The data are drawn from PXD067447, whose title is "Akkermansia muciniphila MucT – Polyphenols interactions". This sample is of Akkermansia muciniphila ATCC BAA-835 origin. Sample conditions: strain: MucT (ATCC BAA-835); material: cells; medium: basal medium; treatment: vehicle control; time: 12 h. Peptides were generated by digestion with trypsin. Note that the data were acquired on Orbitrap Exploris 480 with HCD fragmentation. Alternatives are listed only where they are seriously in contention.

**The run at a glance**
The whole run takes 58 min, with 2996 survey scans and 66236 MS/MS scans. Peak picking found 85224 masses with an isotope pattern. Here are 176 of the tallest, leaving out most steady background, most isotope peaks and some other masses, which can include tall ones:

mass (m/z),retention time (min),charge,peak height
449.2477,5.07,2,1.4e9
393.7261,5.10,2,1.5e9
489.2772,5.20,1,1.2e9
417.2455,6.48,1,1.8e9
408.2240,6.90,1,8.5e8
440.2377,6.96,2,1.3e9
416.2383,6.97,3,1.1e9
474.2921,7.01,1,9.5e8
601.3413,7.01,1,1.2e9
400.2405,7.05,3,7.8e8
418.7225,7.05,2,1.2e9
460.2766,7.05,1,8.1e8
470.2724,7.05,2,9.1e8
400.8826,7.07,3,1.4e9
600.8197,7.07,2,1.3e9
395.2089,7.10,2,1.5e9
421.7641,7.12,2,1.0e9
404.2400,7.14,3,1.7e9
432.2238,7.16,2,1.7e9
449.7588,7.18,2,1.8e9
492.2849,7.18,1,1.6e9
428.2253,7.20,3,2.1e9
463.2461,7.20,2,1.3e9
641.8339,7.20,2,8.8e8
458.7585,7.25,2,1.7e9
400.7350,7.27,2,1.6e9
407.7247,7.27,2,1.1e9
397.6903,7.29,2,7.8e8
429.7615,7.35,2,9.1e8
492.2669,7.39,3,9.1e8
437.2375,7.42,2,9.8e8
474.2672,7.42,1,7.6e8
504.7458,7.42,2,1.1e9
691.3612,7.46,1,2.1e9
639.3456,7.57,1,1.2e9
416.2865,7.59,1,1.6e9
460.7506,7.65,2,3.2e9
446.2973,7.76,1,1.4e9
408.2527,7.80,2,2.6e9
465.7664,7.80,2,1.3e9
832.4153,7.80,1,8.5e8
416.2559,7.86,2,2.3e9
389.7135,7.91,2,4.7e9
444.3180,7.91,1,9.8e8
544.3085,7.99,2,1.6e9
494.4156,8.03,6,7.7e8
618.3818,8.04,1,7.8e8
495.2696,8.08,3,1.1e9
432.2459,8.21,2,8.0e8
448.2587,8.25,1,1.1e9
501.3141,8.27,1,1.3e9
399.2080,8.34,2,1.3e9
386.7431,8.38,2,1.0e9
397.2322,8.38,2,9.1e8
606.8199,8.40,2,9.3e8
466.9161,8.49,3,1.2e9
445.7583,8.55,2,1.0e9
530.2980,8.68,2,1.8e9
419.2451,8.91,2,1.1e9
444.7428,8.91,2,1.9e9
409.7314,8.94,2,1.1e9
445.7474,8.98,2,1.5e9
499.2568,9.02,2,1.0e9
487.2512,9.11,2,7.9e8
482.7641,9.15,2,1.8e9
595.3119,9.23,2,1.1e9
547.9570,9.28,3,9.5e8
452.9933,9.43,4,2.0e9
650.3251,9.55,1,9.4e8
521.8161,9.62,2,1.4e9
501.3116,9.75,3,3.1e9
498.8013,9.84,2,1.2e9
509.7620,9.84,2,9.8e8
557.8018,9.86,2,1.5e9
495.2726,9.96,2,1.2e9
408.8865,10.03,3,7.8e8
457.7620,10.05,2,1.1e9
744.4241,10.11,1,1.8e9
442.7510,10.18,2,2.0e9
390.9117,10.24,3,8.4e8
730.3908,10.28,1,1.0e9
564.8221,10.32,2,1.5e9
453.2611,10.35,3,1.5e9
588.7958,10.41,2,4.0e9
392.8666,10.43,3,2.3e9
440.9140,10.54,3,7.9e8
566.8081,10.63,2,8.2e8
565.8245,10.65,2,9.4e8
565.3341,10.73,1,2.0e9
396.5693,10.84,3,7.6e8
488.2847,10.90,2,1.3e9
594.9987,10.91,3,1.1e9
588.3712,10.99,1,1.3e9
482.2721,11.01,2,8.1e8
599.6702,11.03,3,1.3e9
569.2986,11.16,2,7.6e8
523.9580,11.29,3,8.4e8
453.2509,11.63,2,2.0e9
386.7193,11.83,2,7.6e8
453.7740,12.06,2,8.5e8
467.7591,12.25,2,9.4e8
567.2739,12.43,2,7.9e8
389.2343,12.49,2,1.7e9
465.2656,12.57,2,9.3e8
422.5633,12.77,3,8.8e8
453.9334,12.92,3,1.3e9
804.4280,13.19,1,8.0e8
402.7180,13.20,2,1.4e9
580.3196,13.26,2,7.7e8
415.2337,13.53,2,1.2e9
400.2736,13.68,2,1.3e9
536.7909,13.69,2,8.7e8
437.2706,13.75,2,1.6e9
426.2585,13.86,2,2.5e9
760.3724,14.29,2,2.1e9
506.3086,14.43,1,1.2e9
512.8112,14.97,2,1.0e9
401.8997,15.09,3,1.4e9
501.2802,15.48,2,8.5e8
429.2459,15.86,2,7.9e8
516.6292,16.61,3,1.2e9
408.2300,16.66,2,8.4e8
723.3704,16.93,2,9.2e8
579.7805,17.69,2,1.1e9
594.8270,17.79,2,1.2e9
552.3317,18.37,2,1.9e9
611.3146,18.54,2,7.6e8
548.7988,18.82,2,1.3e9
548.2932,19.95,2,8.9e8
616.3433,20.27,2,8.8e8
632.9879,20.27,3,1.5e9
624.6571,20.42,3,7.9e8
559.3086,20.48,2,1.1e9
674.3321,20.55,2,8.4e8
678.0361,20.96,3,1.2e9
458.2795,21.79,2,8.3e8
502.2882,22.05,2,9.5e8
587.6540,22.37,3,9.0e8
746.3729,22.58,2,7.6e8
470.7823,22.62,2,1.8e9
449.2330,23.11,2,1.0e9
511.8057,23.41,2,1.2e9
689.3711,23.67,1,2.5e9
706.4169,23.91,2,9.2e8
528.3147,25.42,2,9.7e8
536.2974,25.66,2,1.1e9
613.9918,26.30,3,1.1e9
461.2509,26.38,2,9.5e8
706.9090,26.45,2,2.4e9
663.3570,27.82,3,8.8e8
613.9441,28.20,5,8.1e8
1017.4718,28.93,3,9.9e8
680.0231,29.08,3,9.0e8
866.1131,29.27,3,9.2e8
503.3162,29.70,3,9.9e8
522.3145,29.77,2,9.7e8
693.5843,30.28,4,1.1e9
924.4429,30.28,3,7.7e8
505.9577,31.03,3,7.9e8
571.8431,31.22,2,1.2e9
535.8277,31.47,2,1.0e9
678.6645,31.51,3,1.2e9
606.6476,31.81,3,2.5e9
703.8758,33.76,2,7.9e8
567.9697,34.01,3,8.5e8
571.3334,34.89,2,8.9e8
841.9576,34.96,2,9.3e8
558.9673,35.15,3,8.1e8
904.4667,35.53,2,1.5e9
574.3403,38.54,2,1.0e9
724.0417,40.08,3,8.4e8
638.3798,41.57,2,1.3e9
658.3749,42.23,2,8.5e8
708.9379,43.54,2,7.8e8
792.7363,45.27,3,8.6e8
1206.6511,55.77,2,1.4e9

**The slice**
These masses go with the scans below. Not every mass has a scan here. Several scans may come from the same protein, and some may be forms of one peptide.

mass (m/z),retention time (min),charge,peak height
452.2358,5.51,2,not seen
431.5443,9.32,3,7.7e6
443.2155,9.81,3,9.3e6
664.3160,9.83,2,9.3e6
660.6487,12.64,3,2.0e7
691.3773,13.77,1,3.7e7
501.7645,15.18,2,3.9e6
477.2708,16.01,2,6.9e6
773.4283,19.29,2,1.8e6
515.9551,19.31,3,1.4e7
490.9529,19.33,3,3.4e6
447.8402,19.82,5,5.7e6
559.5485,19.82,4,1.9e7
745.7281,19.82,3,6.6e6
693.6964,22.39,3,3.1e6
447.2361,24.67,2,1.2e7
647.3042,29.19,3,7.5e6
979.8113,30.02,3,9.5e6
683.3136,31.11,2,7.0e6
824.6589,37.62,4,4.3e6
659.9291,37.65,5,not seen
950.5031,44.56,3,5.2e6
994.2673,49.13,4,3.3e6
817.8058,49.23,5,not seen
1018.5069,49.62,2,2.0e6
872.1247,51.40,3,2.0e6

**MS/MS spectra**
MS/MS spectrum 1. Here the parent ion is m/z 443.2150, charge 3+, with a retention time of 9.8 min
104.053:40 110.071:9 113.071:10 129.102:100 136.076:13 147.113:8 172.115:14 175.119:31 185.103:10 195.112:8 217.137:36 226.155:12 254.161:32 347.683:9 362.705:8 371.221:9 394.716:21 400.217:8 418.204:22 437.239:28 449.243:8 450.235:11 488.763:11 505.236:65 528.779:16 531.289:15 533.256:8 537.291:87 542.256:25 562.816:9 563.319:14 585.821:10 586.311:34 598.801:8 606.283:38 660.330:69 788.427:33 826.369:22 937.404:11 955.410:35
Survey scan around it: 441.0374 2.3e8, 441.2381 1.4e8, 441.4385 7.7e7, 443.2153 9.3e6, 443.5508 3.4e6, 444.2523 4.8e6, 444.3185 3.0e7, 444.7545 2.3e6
Assignment: MIKEGYTSNER, very high
From: Sulfite reductase (NADPH) (Amuc_1294, B2URN3)
Ions assigned: 104.053 -> Imm-M, 136.076 -> Imm-Y, 175.119 -> y1, 217.137 -> a2, 418.204 -> y3, 505.236 -> y4, 533.256 -> y9-H2O(2+), 542.256 -> y9(2+), 598.801 -> y10(2+), 606.283 -> y5, 826.369 -> y7, 937.404 -> y8-H2O, 955.410 -> y8

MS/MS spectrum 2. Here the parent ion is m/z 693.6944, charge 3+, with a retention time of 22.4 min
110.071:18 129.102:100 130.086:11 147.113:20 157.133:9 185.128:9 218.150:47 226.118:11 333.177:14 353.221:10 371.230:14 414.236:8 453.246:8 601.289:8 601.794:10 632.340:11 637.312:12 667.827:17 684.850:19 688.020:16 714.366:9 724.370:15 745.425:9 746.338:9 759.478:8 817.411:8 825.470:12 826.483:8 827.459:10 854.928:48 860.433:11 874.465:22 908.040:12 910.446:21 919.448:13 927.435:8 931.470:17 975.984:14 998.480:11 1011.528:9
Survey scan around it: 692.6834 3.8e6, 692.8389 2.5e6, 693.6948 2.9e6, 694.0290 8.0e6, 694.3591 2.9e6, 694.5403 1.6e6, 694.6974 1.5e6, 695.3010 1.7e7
Assignment: KLEPQTHAYHEIWLDAK, very high
From: Sulfite reductase (NADPH) (Amuc_1294, B2URN3)
Ions assigned: 110.071 -> Imm-H, 129.102 -> y1-H2O, 130.086 -> y1-NH3, 147.113 -> y1, 218.150 -> y2, 226.118 -> internal PQ, 333.177 -> y3, 353.221 -> b3-H2O, 371.230 -> b3, 453.246 -> b8(2+), 632.340 -> y5, 667.827 -> b11(2+), 688.020 -> precursor-NH3(3+), 724.370 -> b12(2+), 745.425 -> y6, 817.411 -> b13(2+), 854.928 -> y14(2+), 874.465 -> y7, 910.446 -> y15-H2O(2+), 919.448 -> y15(2+), 931.470 -> b15(2+), 975.984 -> y16(2+), 1011.528 -> y8

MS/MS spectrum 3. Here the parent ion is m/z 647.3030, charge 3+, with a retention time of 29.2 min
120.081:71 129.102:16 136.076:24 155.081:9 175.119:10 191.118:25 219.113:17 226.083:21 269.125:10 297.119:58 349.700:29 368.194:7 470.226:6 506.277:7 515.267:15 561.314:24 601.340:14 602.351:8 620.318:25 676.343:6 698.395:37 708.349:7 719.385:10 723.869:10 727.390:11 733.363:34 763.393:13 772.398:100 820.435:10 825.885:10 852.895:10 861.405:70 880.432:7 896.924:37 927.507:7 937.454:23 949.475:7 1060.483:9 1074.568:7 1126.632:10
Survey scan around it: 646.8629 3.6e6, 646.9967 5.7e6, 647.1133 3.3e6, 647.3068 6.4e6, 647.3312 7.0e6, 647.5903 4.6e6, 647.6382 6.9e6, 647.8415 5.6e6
Assignment: FAAERNQGEGFGDWSIR, high
From: Sulfite reductase (NADPH) (Amuc_1294, B2URN3)
Ions assigned: 120.081 -> Imm-F, 175.119 -> y1, 191.118 -> a2, 219.113 -> b2, 561.314 -> y4, 676.343 -> y5, 733.363 -> y6, 825.885 -> y14(2+), 852.895 -> y15-NH3(2+), 861.405 -> y15(2+), 880.432 -> y7, 896.924 -> y16(2+), 937.454 -> y8, 1060.483 -> b10

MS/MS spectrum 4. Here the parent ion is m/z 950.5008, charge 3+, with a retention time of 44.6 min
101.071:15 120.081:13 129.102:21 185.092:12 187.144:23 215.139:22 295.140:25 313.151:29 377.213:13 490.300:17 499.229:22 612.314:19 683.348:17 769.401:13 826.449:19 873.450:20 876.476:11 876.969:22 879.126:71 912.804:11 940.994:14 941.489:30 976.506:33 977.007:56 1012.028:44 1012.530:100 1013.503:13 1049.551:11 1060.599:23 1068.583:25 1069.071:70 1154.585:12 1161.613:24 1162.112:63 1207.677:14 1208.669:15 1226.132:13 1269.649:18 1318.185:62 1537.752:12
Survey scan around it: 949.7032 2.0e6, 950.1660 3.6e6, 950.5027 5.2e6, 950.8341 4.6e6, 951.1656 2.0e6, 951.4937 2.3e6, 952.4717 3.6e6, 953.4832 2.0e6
Assignment: ITPSQWLAAETLSDQFGNGTLKLTTR isolated at M+1, low; alternatively ITPSQ[Deamidated]WLAAETLSDQFGNGTLKLTTR, very low; alternatively ITPSQWLAAETLSDQ[Deamidated]FGNGTLKLTTR, very low; alternatively ITPSQWLAAETLSDQFGN[Deamidated]GTLKLTTR, very low
From: Sulfite reductase (NADPH) (Amuc_1294, B2URN3), if the peptide is right
Ions assigned (top candidate): 101.071 -> Imm-Q, 120.081 -> Imm-F, 187.144 -> a2, 215.139 -> b2, 295.140 -> internal PSQ-H2O, 313.151 -> internal PSQ, 377.213 -> y3, 490.300 -> y4, 499.229 -> internal PSQW, 612.314 -> internal PSQWL, 683.348 -> internal PSQWLA, 769.401 -> y14(2+), 826.449 -> b7, 876.476 -> y16(2+), 940.994 -> y17(2+), 941.489 -> y17(2+)+i, 976.506 -> y18(2+), 977.007 -> y18(2+)+i, 1012.028 -> y19(2+), 1012.530 -> y19(2+)+i, 1060.599 -> y10, 1068.583 -> y20(2+), 1161.613 -> y21(2+), 1162.112 -> y21(2+)+i, 1207.677 -> y11

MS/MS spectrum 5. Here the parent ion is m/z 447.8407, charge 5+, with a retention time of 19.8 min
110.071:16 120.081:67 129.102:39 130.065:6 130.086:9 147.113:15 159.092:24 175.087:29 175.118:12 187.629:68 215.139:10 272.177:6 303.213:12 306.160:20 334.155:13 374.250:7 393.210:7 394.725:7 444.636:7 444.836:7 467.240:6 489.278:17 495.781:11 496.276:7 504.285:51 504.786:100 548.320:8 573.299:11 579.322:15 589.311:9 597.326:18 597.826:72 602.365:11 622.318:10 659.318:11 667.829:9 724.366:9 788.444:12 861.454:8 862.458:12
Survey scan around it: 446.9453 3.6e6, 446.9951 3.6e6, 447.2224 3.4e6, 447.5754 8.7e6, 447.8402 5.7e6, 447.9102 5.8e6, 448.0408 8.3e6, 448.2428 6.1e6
Compared with scan 2, this peptide measures about 156.11 Da heavier. Shared peaks include scan 2's b11(2+) and b12(2+). Moved by the same mass: scan 2's y1 to 303.213 (y2 here), y2 to 374.250 (y3 here), y3 to 489.278 (y4 here), y5 to 788.444 (y6 here).
Assignment: KLEPQTHAYHEIWLDAKR, high
From: Sulfite reductase (NADPH) (Amuc_1294, B2URN3)
Ions assigned: 110.071 -> Imm-H, 159.092 -> Imm-W, 175.118 -> y1, 187.629 -> y3(2+), 303.213 -> y2, 374.250 -> y3, 394.725 -> y6(2+), 489.278 -> y4, 579.322 -> b5-NH3, 602.365 -> y5, 622.318 -> y15(3+), 659.318 -> b11-NH3(2+), 667.829 -> b11(2+), 724.366 -> b12(2+), 788.444 -> y6

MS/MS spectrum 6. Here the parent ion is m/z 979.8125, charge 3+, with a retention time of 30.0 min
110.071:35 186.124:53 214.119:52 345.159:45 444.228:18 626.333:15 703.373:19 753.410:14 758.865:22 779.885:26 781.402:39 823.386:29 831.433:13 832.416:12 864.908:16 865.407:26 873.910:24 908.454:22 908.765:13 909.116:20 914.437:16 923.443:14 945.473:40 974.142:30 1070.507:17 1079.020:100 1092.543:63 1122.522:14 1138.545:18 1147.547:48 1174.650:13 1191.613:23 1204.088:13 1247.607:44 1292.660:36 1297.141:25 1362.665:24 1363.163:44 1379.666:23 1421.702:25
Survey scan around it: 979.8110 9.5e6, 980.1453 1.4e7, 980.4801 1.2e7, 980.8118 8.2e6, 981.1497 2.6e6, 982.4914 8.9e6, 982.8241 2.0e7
Assignment: NVMVSLHPEDSGIHETVFNQAQELSR, very high
From: Sulfite reductase (NADPH) (Amuc_1294, B2URN3)
Ions assigned: 110.071 -> Imm-H, 186.124 -> a2, 214.119 -> b2, 345.159 -> b3, 444.228 -> b4, 626.333 -> b6-H2O, 703.373 -> y6, 753.410 -> a7, 758.865 -> b14(2+), 779.885 -> y13(2+), 781.402 -> b7, 823.386 -> b15(2+), 831.433 -> y7, 864.908 -> b16-H2O(2+), 865.407 -> b16-H2O(2+)+i, 873.910 -> b16(2+), 908.454 -> y16(2+), 914.437 -> b17-H2O(2+), 923.443 -> b17(2+), 945.473 -> y8, 974.142 -> precursor-NH3(3+), 1070.507 -> y19-NH3(2+), 1079.020 -> y19(2+), 1092.543 -> y9, 1122.522 -> b10, 1138.545 -> y20-H2O(2+), 1147.547 -> y20(2+), 1191.613 -> y10, 1204.088 -> y21(2+), 1247.607 -> y22(2+), 1292.660 -> y11, 1297.141 -> y23(2+), 1362.665 -> y24(2+), 1363.163 -> y24(2+)+i, 1379.666 -> b13, 1421.702 -> y12

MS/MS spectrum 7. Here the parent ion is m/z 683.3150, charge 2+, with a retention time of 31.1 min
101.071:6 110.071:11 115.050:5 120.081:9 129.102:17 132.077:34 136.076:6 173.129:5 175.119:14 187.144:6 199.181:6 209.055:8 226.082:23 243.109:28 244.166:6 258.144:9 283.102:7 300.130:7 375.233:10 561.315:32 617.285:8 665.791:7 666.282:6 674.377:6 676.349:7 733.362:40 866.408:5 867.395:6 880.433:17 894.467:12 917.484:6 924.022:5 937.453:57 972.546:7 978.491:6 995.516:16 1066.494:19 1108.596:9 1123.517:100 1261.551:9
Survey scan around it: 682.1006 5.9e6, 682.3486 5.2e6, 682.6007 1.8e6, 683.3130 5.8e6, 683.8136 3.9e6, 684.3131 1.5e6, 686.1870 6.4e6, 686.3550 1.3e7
Relative to scan 3, the neutral mass is about 574.27 Da lighter. Recurring here: scan 3's y1, y4, y6, y7 and y8.
Assignment: NQGEGFGDWSIR, very high
From: Sulfite reductase (NADPH) (Amuc_1294, B2URN3)
Ions assigned: 101.071 -> Imm-Q, 120.081 -> Imm-F, 175.119 -> y1, 226.082 -> b2-NH3, 243.109 -> b2, 283.102 -> b3-NH3, 300.130 -> b3, 375.233 -> y3, 561.315 -> y4, 617.285 -> y11-H2O(2+), 733.362 -> y6, 880.433 -> y7, 937.453 -> y8, 1066.494 -> y9, 1123.517 -> y10
Probable co-eluting peptide: SAVLTGYELGLSR/2 at m/z 683.37, with 258.144 -> b3, 894.467 -> y8, 995.516 -> y9, 1108.596 -> y10

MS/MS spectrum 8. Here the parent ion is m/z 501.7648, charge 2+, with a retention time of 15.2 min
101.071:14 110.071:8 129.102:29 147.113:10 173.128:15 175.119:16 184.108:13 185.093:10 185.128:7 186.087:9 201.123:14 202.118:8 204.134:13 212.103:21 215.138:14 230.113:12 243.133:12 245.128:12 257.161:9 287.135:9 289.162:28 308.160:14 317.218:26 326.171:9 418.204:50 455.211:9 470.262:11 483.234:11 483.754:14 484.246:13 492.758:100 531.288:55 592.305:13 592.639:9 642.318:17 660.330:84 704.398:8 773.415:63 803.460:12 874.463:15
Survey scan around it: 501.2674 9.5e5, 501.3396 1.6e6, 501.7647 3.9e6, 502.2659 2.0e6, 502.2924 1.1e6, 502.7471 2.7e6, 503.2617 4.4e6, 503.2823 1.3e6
Assignment: QTIEIEGGR, very high
From: Sulfite reductase (NADPH) (Amuc_1294, B2URN3)
Ions assigned: 101.071 -> a1, 175.119 -> y1, 202.118 -> a2, 212.103 -> b2-H2O, 215.138 -> internal TI, 230.113 -> b2, 243.133 -> internal IE, 289.162 -> y3, 326.171 -> b3-NH3, 418.204 -> y4, 455.211 -> b4-NH3, 492.758 -> precursor-H2O(2+), 531.288 -> y5, 642.318 -> y6-H2O, 660.330 -> y6, 773.415 -> y7, 874.463 -> y8

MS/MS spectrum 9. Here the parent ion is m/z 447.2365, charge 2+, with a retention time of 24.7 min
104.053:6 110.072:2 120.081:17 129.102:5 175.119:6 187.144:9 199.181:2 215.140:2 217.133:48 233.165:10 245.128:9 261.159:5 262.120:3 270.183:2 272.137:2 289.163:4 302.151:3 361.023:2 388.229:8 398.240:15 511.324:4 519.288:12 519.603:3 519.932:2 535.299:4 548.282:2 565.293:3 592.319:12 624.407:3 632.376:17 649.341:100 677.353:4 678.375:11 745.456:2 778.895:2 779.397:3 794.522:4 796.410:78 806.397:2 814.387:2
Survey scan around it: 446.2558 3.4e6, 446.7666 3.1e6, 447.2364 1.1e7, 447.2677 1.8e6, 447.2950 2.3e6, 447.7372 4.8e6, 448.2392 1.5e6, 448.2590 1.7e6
Assignment: no peptide assigned

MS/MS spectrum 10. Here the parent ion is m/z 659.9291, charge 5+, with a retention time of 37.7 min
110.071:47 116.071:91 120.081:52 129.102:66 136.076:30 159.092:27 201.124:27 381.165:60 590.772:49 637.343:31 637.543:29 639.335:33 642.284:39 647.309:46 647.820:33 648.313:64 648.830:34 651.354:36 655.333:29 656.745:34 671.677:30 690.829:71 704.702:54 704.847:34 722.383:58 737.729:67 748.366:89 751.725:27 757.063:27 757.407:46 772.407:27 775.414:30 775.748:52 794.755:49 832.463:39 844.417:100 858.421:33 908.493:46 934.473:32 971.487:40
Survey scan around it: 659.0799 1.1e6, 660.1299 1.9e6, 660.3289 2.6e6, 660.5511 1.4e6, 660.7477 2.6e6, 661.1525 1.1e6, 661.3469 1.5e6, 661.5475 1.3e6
Assignment: GWHPLLLDNHLFEDISLDDAREHGKEAAP, high
From: Solute-binding protein family 5 domain-containing protein (CXU09_00150, A0AAP8TA39)
Ions assigned: 110.071 -> Imm-H, 116.071 -> y1, 120.081 -> Imm-F, 159.092 -> Imm-W, 381.165 -> b3, 704.847 -> y13(2+), 722.383 -> b12(2+), 748.366 -> y14(2+), 844.417 -> b14(2+)

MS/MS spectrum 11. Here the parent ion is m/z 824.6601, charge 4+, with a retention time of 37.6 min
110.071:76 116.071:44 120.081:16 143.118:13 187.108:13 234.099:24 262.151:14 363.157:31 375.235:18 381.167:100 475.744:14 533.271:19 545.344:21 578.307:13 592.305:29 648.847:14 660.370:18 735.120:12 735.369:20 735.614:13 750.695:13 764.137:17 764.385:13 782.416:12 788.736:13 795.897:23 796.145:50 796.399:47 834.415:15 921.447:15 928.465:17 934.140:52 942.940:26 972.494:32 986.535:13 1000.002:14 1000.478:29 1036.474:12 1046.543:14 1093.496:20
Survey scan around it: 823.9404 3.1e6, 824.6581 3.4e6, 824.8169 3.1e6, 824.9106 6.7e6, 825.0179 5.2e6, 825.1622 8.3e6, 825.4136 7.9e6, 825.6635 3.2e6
Assignment: GWHPLLLDNHLFEDISLDDAREHGKEAAP, high
From: Solute-binding protein family 5 domain-containing protein (CXU09_00150, A0AAP8TA39)
Ions assigned: 110.071 -> Imm-H, 116.071 -> y1, 120.081 -> Imm-F, 187.108 -> y2, 363.157 -> b3-H2O, 381.167 -> b3, 533.271 -> y10(2+), 592.305 -> b10(2+), 648.847 -> b11(2+), 750.695 -> y20(3+), 795.897 -> y15-H2O(2+), 972.494 -> y26(3+), 1000.478 -> y18(2+), 1046.543 -> b9

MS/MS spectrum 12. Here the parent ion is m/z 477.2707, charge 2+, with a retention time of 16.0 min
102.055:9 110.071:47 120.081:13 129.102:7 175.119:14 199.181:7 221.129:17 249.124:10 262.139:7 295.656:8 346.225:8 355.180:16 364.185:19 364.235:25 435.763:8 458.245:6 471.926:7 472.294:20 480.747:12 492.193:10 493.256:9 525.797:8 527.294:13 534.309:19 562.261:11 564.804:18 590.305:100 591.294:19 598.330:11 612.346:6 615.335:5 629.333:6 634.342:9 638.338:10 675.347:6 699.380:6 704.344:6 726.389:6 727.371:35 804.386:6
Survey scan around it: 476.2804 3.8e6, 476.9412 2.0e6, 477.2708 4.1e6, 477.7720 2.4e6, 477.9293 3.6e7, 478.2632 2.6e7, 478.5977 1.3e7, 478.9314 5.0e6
Assignment: LLHPGFGGR, very high
From: Solute-binding protein family 5 domain-containing protein (CXU09_00150, A0AAP8TA39)
Ions assigned: 110.071 -> Imm-H, 120.081 -> Imm-F, 175.119 -> y1, 199.181 -> a2, 295.656 -> y6(2+), 346.225 -> b3-H2O, 364.185 -> y7(2+), 364.235 -> b3, 493.256 -> y5, 590.305 -> y6, 727.371 -> y7
Probable co-eluting peptide: GRVVDAEIVDDDK/3 at m/z 477.58, with 262.139 -> y2, 492.193 -> y4, 527.294 -> b5, 598.330 -> b6, 704.344 -> y6

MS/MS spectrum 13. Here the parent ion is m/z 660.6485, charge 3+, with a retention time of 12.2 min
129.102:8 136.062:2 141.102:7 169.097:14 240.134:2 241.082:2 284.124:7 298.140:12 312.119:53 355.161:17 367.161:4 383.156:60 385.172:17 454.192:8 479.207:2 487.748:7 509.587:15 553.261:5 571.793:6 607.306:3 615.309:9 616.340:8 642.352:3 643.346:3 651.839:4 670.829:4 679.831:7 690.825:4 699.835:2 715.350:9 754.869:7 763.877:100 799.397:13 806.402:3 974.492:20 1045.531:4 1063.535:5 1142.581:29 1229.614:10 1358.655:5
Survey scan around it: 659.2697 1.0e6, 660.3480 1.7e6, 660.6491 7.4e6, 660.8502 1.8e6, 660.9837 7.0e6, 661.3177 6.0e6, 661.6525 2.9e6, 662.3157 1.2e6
Assignment: no confident match

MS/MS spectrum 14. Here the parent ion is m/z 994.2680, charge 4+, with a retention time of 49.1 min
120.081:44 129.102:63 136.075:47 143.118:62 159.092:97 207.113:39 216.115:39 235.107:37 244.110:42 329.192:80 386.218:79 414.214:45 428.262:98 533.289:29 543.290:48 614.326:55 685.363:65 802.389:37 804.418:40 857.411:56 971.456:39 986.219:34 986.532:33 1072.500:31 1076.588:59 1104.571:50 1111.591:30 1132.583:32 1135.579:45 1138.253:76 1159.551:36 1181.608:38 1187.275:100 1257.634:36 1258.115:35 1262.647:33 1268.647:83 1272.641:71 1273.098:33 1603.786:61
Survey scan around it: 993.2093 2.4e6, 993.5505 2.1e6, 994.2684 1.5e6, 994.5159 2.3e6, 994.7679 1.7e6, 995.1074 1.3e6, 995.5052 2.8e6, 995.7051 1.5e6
Assignment: GLGWFTNELATRLPFPLQEAKPFSLSTNGDAADVPGR isolated at M+1, high
From: Sulfite reductase (NADPH) (Amuc_1294, B2URN3)
Ions assigned: 120.081 -> Imm-F, 143.118 -> a2, 159.092 -> Imm-W, 207.113 -> internal FS-CO, 216.115 -> internal GW-CO, 235.107 -> internal FS, 244.110 -> internal GW, 329.192 -> y3, 386.218 -> a4, 414.214 -> b4, 428.262 -> y4, 543.290 -> y5, 614.326 -> y6, 685.363 -> y7, 802.389 -> y16(2+), 857.411 -> y9, 971.456 -> y10, 1072.500 -> y11, 1104.571 -> y31(3+), 1135.579 -> y22(2+), 1138.253 -> y32(3+), 1187.275 -> y33(3+), 1257.634 -> y24(2+), 1603.786 -> y16

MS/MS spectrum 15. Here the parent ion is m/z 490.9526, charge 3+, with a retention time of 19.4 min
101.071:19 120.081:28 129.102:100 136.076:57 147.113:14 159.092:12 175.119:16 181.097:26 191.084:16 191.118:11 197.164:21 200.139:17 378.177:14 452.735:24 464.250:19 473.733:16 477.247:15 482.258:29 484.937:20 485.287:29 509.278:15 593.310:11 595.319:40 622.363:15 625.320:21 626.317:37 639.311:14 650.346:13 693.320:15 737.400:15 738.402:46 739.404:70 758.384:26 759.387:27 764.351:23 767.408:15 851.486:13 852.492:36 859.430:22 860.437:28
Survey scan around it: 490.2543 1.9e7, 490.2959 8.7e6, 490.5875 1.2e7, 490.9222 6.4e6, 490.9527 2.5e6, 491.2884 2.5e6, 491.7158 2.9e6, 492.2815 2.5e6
Assignment: QVLLIHKEFSTR, very high
From: Sulfite reductase (NADPH) (Amuc_1294, B2URN3)
Ions assigned: 101.071 -> a1, 120.081 -> Imm-F, 175.119 -> y1, 200.139 -> a2, 452.735 -> y7(2+), 509.278 -> y8(2+), 622.363 -> y10(2+), 639.311 -> y5, 767.408 -> y6

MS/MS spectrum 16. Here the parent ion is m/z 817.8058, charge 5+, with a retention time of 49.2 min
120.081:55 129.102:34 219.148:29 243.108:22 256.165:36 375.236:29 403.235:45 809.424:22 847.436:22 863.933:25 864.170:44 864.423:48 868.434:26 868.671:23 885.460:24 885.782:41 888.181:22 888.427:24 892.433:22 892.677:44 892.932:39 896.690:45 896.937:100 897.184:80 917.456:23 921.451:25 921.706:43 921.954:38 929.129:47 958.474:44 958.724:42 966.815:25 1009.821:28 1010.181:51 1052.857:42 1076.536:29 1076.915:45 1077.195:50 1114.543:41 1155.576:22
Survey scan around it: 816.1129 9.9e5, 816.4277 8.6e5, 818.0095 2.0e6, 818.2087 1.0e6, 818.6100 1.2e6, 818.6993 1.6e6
Assignment: unidentified

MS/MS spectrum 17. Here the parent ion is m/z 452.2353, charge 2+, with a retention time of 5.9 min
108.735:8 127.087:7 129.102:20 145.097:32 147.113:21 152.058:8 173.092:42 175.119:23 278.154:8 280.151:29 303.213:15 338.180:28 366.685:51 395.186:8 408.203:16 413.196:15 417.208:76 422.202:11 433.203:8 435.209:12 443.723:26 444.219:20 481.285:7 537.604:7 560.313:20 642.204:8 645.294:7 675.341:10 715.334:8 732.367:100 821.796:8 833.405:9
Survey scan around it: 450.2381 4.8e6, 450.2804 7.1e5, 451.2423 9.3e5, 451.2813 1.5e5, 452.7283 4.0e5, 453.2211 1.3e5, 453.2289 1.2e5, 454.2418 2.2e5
Assignment: ATGNQEKR, moderate
From: Solute-binding protein family 5 domain-containing protein (CXU09_00150, A0AAP8TA39), if the peptide is right
Ions assigned: 145.097 -> a2, 173.092 -> b2, 175.119 -> y1, 303.213 -> y2, 408.203 -> y7-NH3(2+), 443.723 -> precursor-NH3(2+), 560.313 -> y4

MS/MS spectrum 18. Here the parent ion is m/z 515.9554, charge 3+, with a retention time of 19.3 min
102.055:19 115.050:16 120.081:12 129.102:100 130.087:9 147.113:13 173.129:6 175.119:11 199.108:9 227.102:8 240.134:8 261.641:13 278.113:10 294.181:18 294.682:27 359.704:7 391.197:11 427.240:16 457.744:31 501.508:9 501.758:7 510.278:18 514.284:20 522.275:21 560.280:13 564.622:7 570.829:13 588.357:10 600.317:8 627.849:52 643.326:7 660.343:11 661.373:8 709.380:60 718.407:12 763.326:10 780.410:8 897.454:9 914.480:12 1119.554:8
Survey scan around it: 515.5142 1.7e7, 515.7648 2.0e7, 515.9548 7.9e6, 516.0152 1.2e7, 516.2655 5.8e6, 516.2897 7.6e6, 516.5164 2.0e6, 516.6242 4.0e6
Assignment: KYNLLPNDSGLRR, very high
From: Sulfite reductase (NADPH) (Amuc_1294, B2URN3)
Ions assigned: 175.119 -> y1, 294.682 -> y5(2+), 391.197 -> internal YNL, 457.744 -> y8(2+), 510.278 -> precursor-NH3(3+), 514.284 -> y9(2+), 570.829 -> y10(2+), 588.357 -> y5, 627.849 -> y11(2+), 709.380 -> y12(2+), 897.454 -> y8-NH3, 914.480 -> y8

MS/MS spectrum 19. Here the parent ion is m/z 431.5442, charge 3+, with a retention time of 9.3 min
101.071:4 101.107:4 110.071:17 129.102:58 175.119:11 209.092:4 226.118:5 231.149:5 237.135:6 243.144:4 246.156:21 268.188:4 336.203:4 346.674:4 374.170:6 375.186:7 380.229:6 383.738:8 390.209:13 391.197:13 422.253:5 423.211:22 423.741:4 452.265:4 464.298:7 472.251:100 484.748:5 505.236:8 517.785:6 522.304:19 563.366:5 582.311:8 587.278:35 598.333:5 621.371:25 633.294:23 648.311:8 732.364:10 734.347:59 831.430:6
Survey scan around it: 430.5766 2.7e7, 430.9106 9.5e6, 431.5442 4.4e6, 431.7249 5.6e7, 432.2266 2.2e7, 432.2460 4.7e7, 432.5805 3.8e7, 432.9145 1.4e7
Assignment: HAVEAHGGMLDR, low
From: Solute-binding protein family 5 domain-containing protein (CXU09_00150, A0AAP8TA39), if the peptide is right
Ions assigned: 110.071 -> Imm-H, 175.119 -> y1, 648.311 -> y6
Probable co-eluting peptide: VKVHVVGADGTGR/3 at m/z 432.25, with 390.209 -> y4, 464.298 -> b4, 505.236 -> y5, 563.366 -> b5, 633.294 -> y7, 732.364 -> y8, 831.430 -> y9

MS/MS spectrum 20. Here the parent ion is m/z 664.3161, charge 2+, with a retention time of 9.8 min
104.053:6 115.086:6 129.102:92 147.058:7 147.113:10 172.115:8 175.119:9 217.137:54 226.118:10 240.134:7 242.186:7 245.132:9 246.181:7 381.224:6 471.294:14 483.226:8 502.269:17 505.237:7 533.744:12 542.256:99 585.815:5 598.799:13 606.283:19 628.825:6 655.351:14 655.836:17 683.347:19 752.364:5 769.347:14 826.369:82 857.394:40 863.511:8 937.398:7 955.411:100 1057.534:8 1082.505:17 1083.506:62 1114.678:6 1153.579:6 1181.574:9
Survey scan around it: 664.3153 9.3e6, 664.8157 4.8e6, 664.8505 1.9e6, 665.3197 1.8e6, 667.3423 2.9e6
Same neutral mass as scan 1, in a different charge state and at about the same time. Recurring here: scan 1's y1, y4, y5, y7, y8, y9(2+) and y10(2+).
Assignment: MIKEGYTSNER, high
From: Sulfite reductase (NADPH) (Amuc_1294, B2URN3)
Ions assigned: 104.053 -> Imm-M, 175.119 -> y1, 217.137 -> a2, 242.186 -> internal IK, 245.132 -> b2, 502.269 -> b4, 505.237 -> y4, 533.744 -> y9-NH3(2+), 542.256 -> y9(2+), 598.799 -> y10(2+), 606.283 -> y5, 769.347 -> y6, 826.369 -> y7, 937.398 -> y8-H2O, 955.411 -> y8, 1083.506 -> y9

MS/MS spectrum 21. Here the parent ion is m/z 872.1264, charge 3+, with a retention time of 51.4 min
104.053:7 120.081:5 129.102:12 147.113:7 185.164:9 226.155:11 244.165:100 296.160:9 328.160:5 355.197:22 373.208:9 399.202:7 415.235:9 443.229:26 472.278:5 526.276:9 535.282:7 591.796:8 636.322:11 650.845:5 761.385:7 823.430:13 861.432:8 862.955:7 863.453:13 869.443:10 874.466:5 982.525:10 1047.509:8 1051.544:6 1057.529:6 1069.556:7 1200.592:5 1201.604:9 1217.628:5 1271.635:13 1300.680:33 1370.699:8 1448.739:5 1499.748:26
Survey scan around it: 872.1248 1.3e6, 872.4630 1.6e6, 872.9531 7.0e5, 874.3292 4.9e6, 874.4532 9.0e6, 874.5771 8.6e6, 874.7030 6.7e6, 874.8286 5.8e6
Assignment: LVDELESQLKELGLWDEEISIR, low
From: Sulfite reductase (NADPH) (Amuc_1294, B2URN3), if the peptide is right
Ions assigned: 185.164 -> a2, 861.432 -> y7, 1047.509 -> y8, 1200.592 -> y10-NH3, 1201.604 -> y20(2+), 1217.628 -> y10

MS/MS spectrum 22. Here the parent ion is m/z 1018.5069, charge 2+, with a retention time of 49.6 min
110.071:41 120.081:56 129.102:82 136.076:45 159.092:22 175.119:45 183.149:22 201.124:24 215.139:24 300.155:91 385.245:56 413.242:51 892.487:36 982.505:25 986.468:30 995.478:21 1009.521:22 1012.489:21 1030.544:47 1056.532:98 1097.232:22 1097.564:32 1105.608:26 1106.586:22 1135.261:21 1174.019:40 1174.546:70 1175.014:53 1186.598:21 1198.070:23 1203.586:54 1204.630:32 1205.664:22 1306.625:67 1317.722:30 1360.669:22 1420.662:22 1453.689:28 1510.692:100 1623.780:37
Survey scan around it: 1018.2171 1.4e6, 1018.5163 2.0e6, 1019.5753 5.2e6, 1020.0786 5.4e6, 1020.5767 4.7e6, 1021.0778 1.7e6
Assignment: LADIIGFCFPEQVEEVAR, high
From: Sulfite reductase (NADPH) (Amuc_1294, B2URN3)
Ions assigned: 120.081 -> Imm-F, 175.119 -> y1, 300.155 -> b3, 385.245 -> a4, 413.242 -> b4, 1009.521 -> precursor-H2O(2+), 1056.532 -> y9, 1203.586 -> y10, 1306.625 -> y11, 1453.689 -> y12, 1510.692 -> y13, 1623.780 -> y14

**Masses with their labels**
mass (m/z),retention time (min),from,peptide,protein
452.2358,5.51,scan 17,ATGNQEKR (uncertain),"Solute-binding protein family 5 domain-containing protein (A0AAP8TA39), if the peptide is right"
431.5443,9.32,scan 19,HAVEAHGGMLDR (uncertain),"Solute-binding protein family 5 domain-containing protein (A0AAP8TA39), if the peptide is right"
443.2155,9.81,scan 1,MIKEGYTSNER,Sulfite reductase (NADPH) (B2URN3)
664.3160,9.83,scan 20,MIKEGYTSNER,Sulfite reductase (NADPH) (B2URN3)
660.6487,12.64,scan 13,unknown,-
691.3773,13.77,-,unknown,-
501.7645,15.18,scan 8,QTIEIEGGR,Sulfite reductase (NADPH) (B2URN3)
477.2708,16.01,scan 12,LLHPGFGGR,Solute-binding protein family 5 domain-containing protein (A0AAP8TA39)
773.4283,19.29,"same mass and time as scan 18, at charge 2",KYNLLPNDSGLRR,Sulfite reductase (NADPH) (B2URN3)
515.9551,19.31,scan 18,KYNLLPNDSGLRR,Sulfite reductase (NADPH) (B2URN3)
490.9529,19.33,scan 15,QVLLIHKEFSTR,Sulfite reductase (NADPH) (B2URN3)
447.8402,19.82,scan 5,KLEPQTHAYHEIWLDAKR,Sulfite reductase (NADPH) (B2URN3)
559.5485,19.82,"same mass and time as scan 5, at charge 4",KLEPQTHAYHEIWLDAKR,Sulfite reductase (NADPH) (B2URN3)
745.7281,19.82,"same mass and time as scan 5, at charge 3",KLEPQTHAYHEIWLDAKR,Sulfite reductase (NADPH) (B2URN3)
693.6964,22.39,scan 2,KLEPQTHAYHEIWLDAK,Sulfite reductase (NADPH) (B2URN3)
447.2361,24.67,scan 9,unknown,-
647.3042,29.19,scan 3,FAAERNQGEGFGDWSIR,Sulfite reductase (NADPH) (B2URN3)
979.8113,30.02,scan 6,NVMVSLHPEDSGIHETVFNQAQELSR,Sulfite reductase (NADPH) (B2URN3)
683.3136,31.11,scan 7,NQGEGFGDWSIR,Sulfite reductase (NADPH) (B2URN3)
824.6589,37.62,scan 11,GWHPLLLDNHLFEDISLDDAREHGKEAAP,Solute-binding protein family 5 domain-containing protein (A0AAP8TA39)
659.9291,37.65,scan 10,GWHPLLLDNHLFEDISLDDAREHGKEAAP,Solute-binding protein family 5 domain-containing protein (A0AAP8TA39)
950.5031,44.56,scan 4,ITPSQWLAAETLSDQFGNGTLKLTTR isolated at M+1 (only a guess),"Sulfite reductase (NADPH) (B2URN3), if the peptide is right"
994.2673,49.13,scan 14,GLGWFTNELATRLPFPLQEAKPFSLSTNGDAADVPGR isolated at M+1,Sulfite reductase (NADPH) (B2URN3)
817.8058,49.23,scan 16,unknown,-
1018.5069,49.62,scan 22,LADIIGFCFPEQVEEVAR,Sulfite reductase (NADPH) (B2URN3)
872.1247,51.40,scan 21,LVDELESQLKELGLWDEEISIR (uncertain),"Sulfite reductase (NADPH) (B2URN3), if the peptide is right"

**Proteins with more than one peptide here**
- Scans 1, 2, 3, 5, 6, 7, 8, 14, 15, 18, 20 and 22: 11 peptides of Sulfite reductase (NADPH) (Amuc_1294, B2URN3). These scans cover residues 1-11, 144-187, 261-290, 306-351, 402-414 and 523-539 of its 546 residues. Scans 4 and 21 may belong here too.
- Scans 10, 11 and 12: 2 peptides of Solute-binding protein family 5 domain-containing protein (CXU09_00150, A0AAP8TA39). These scans cover residues 119-127 and 591-619 of its 619 residues. Scans 17 and 19 may belong here too.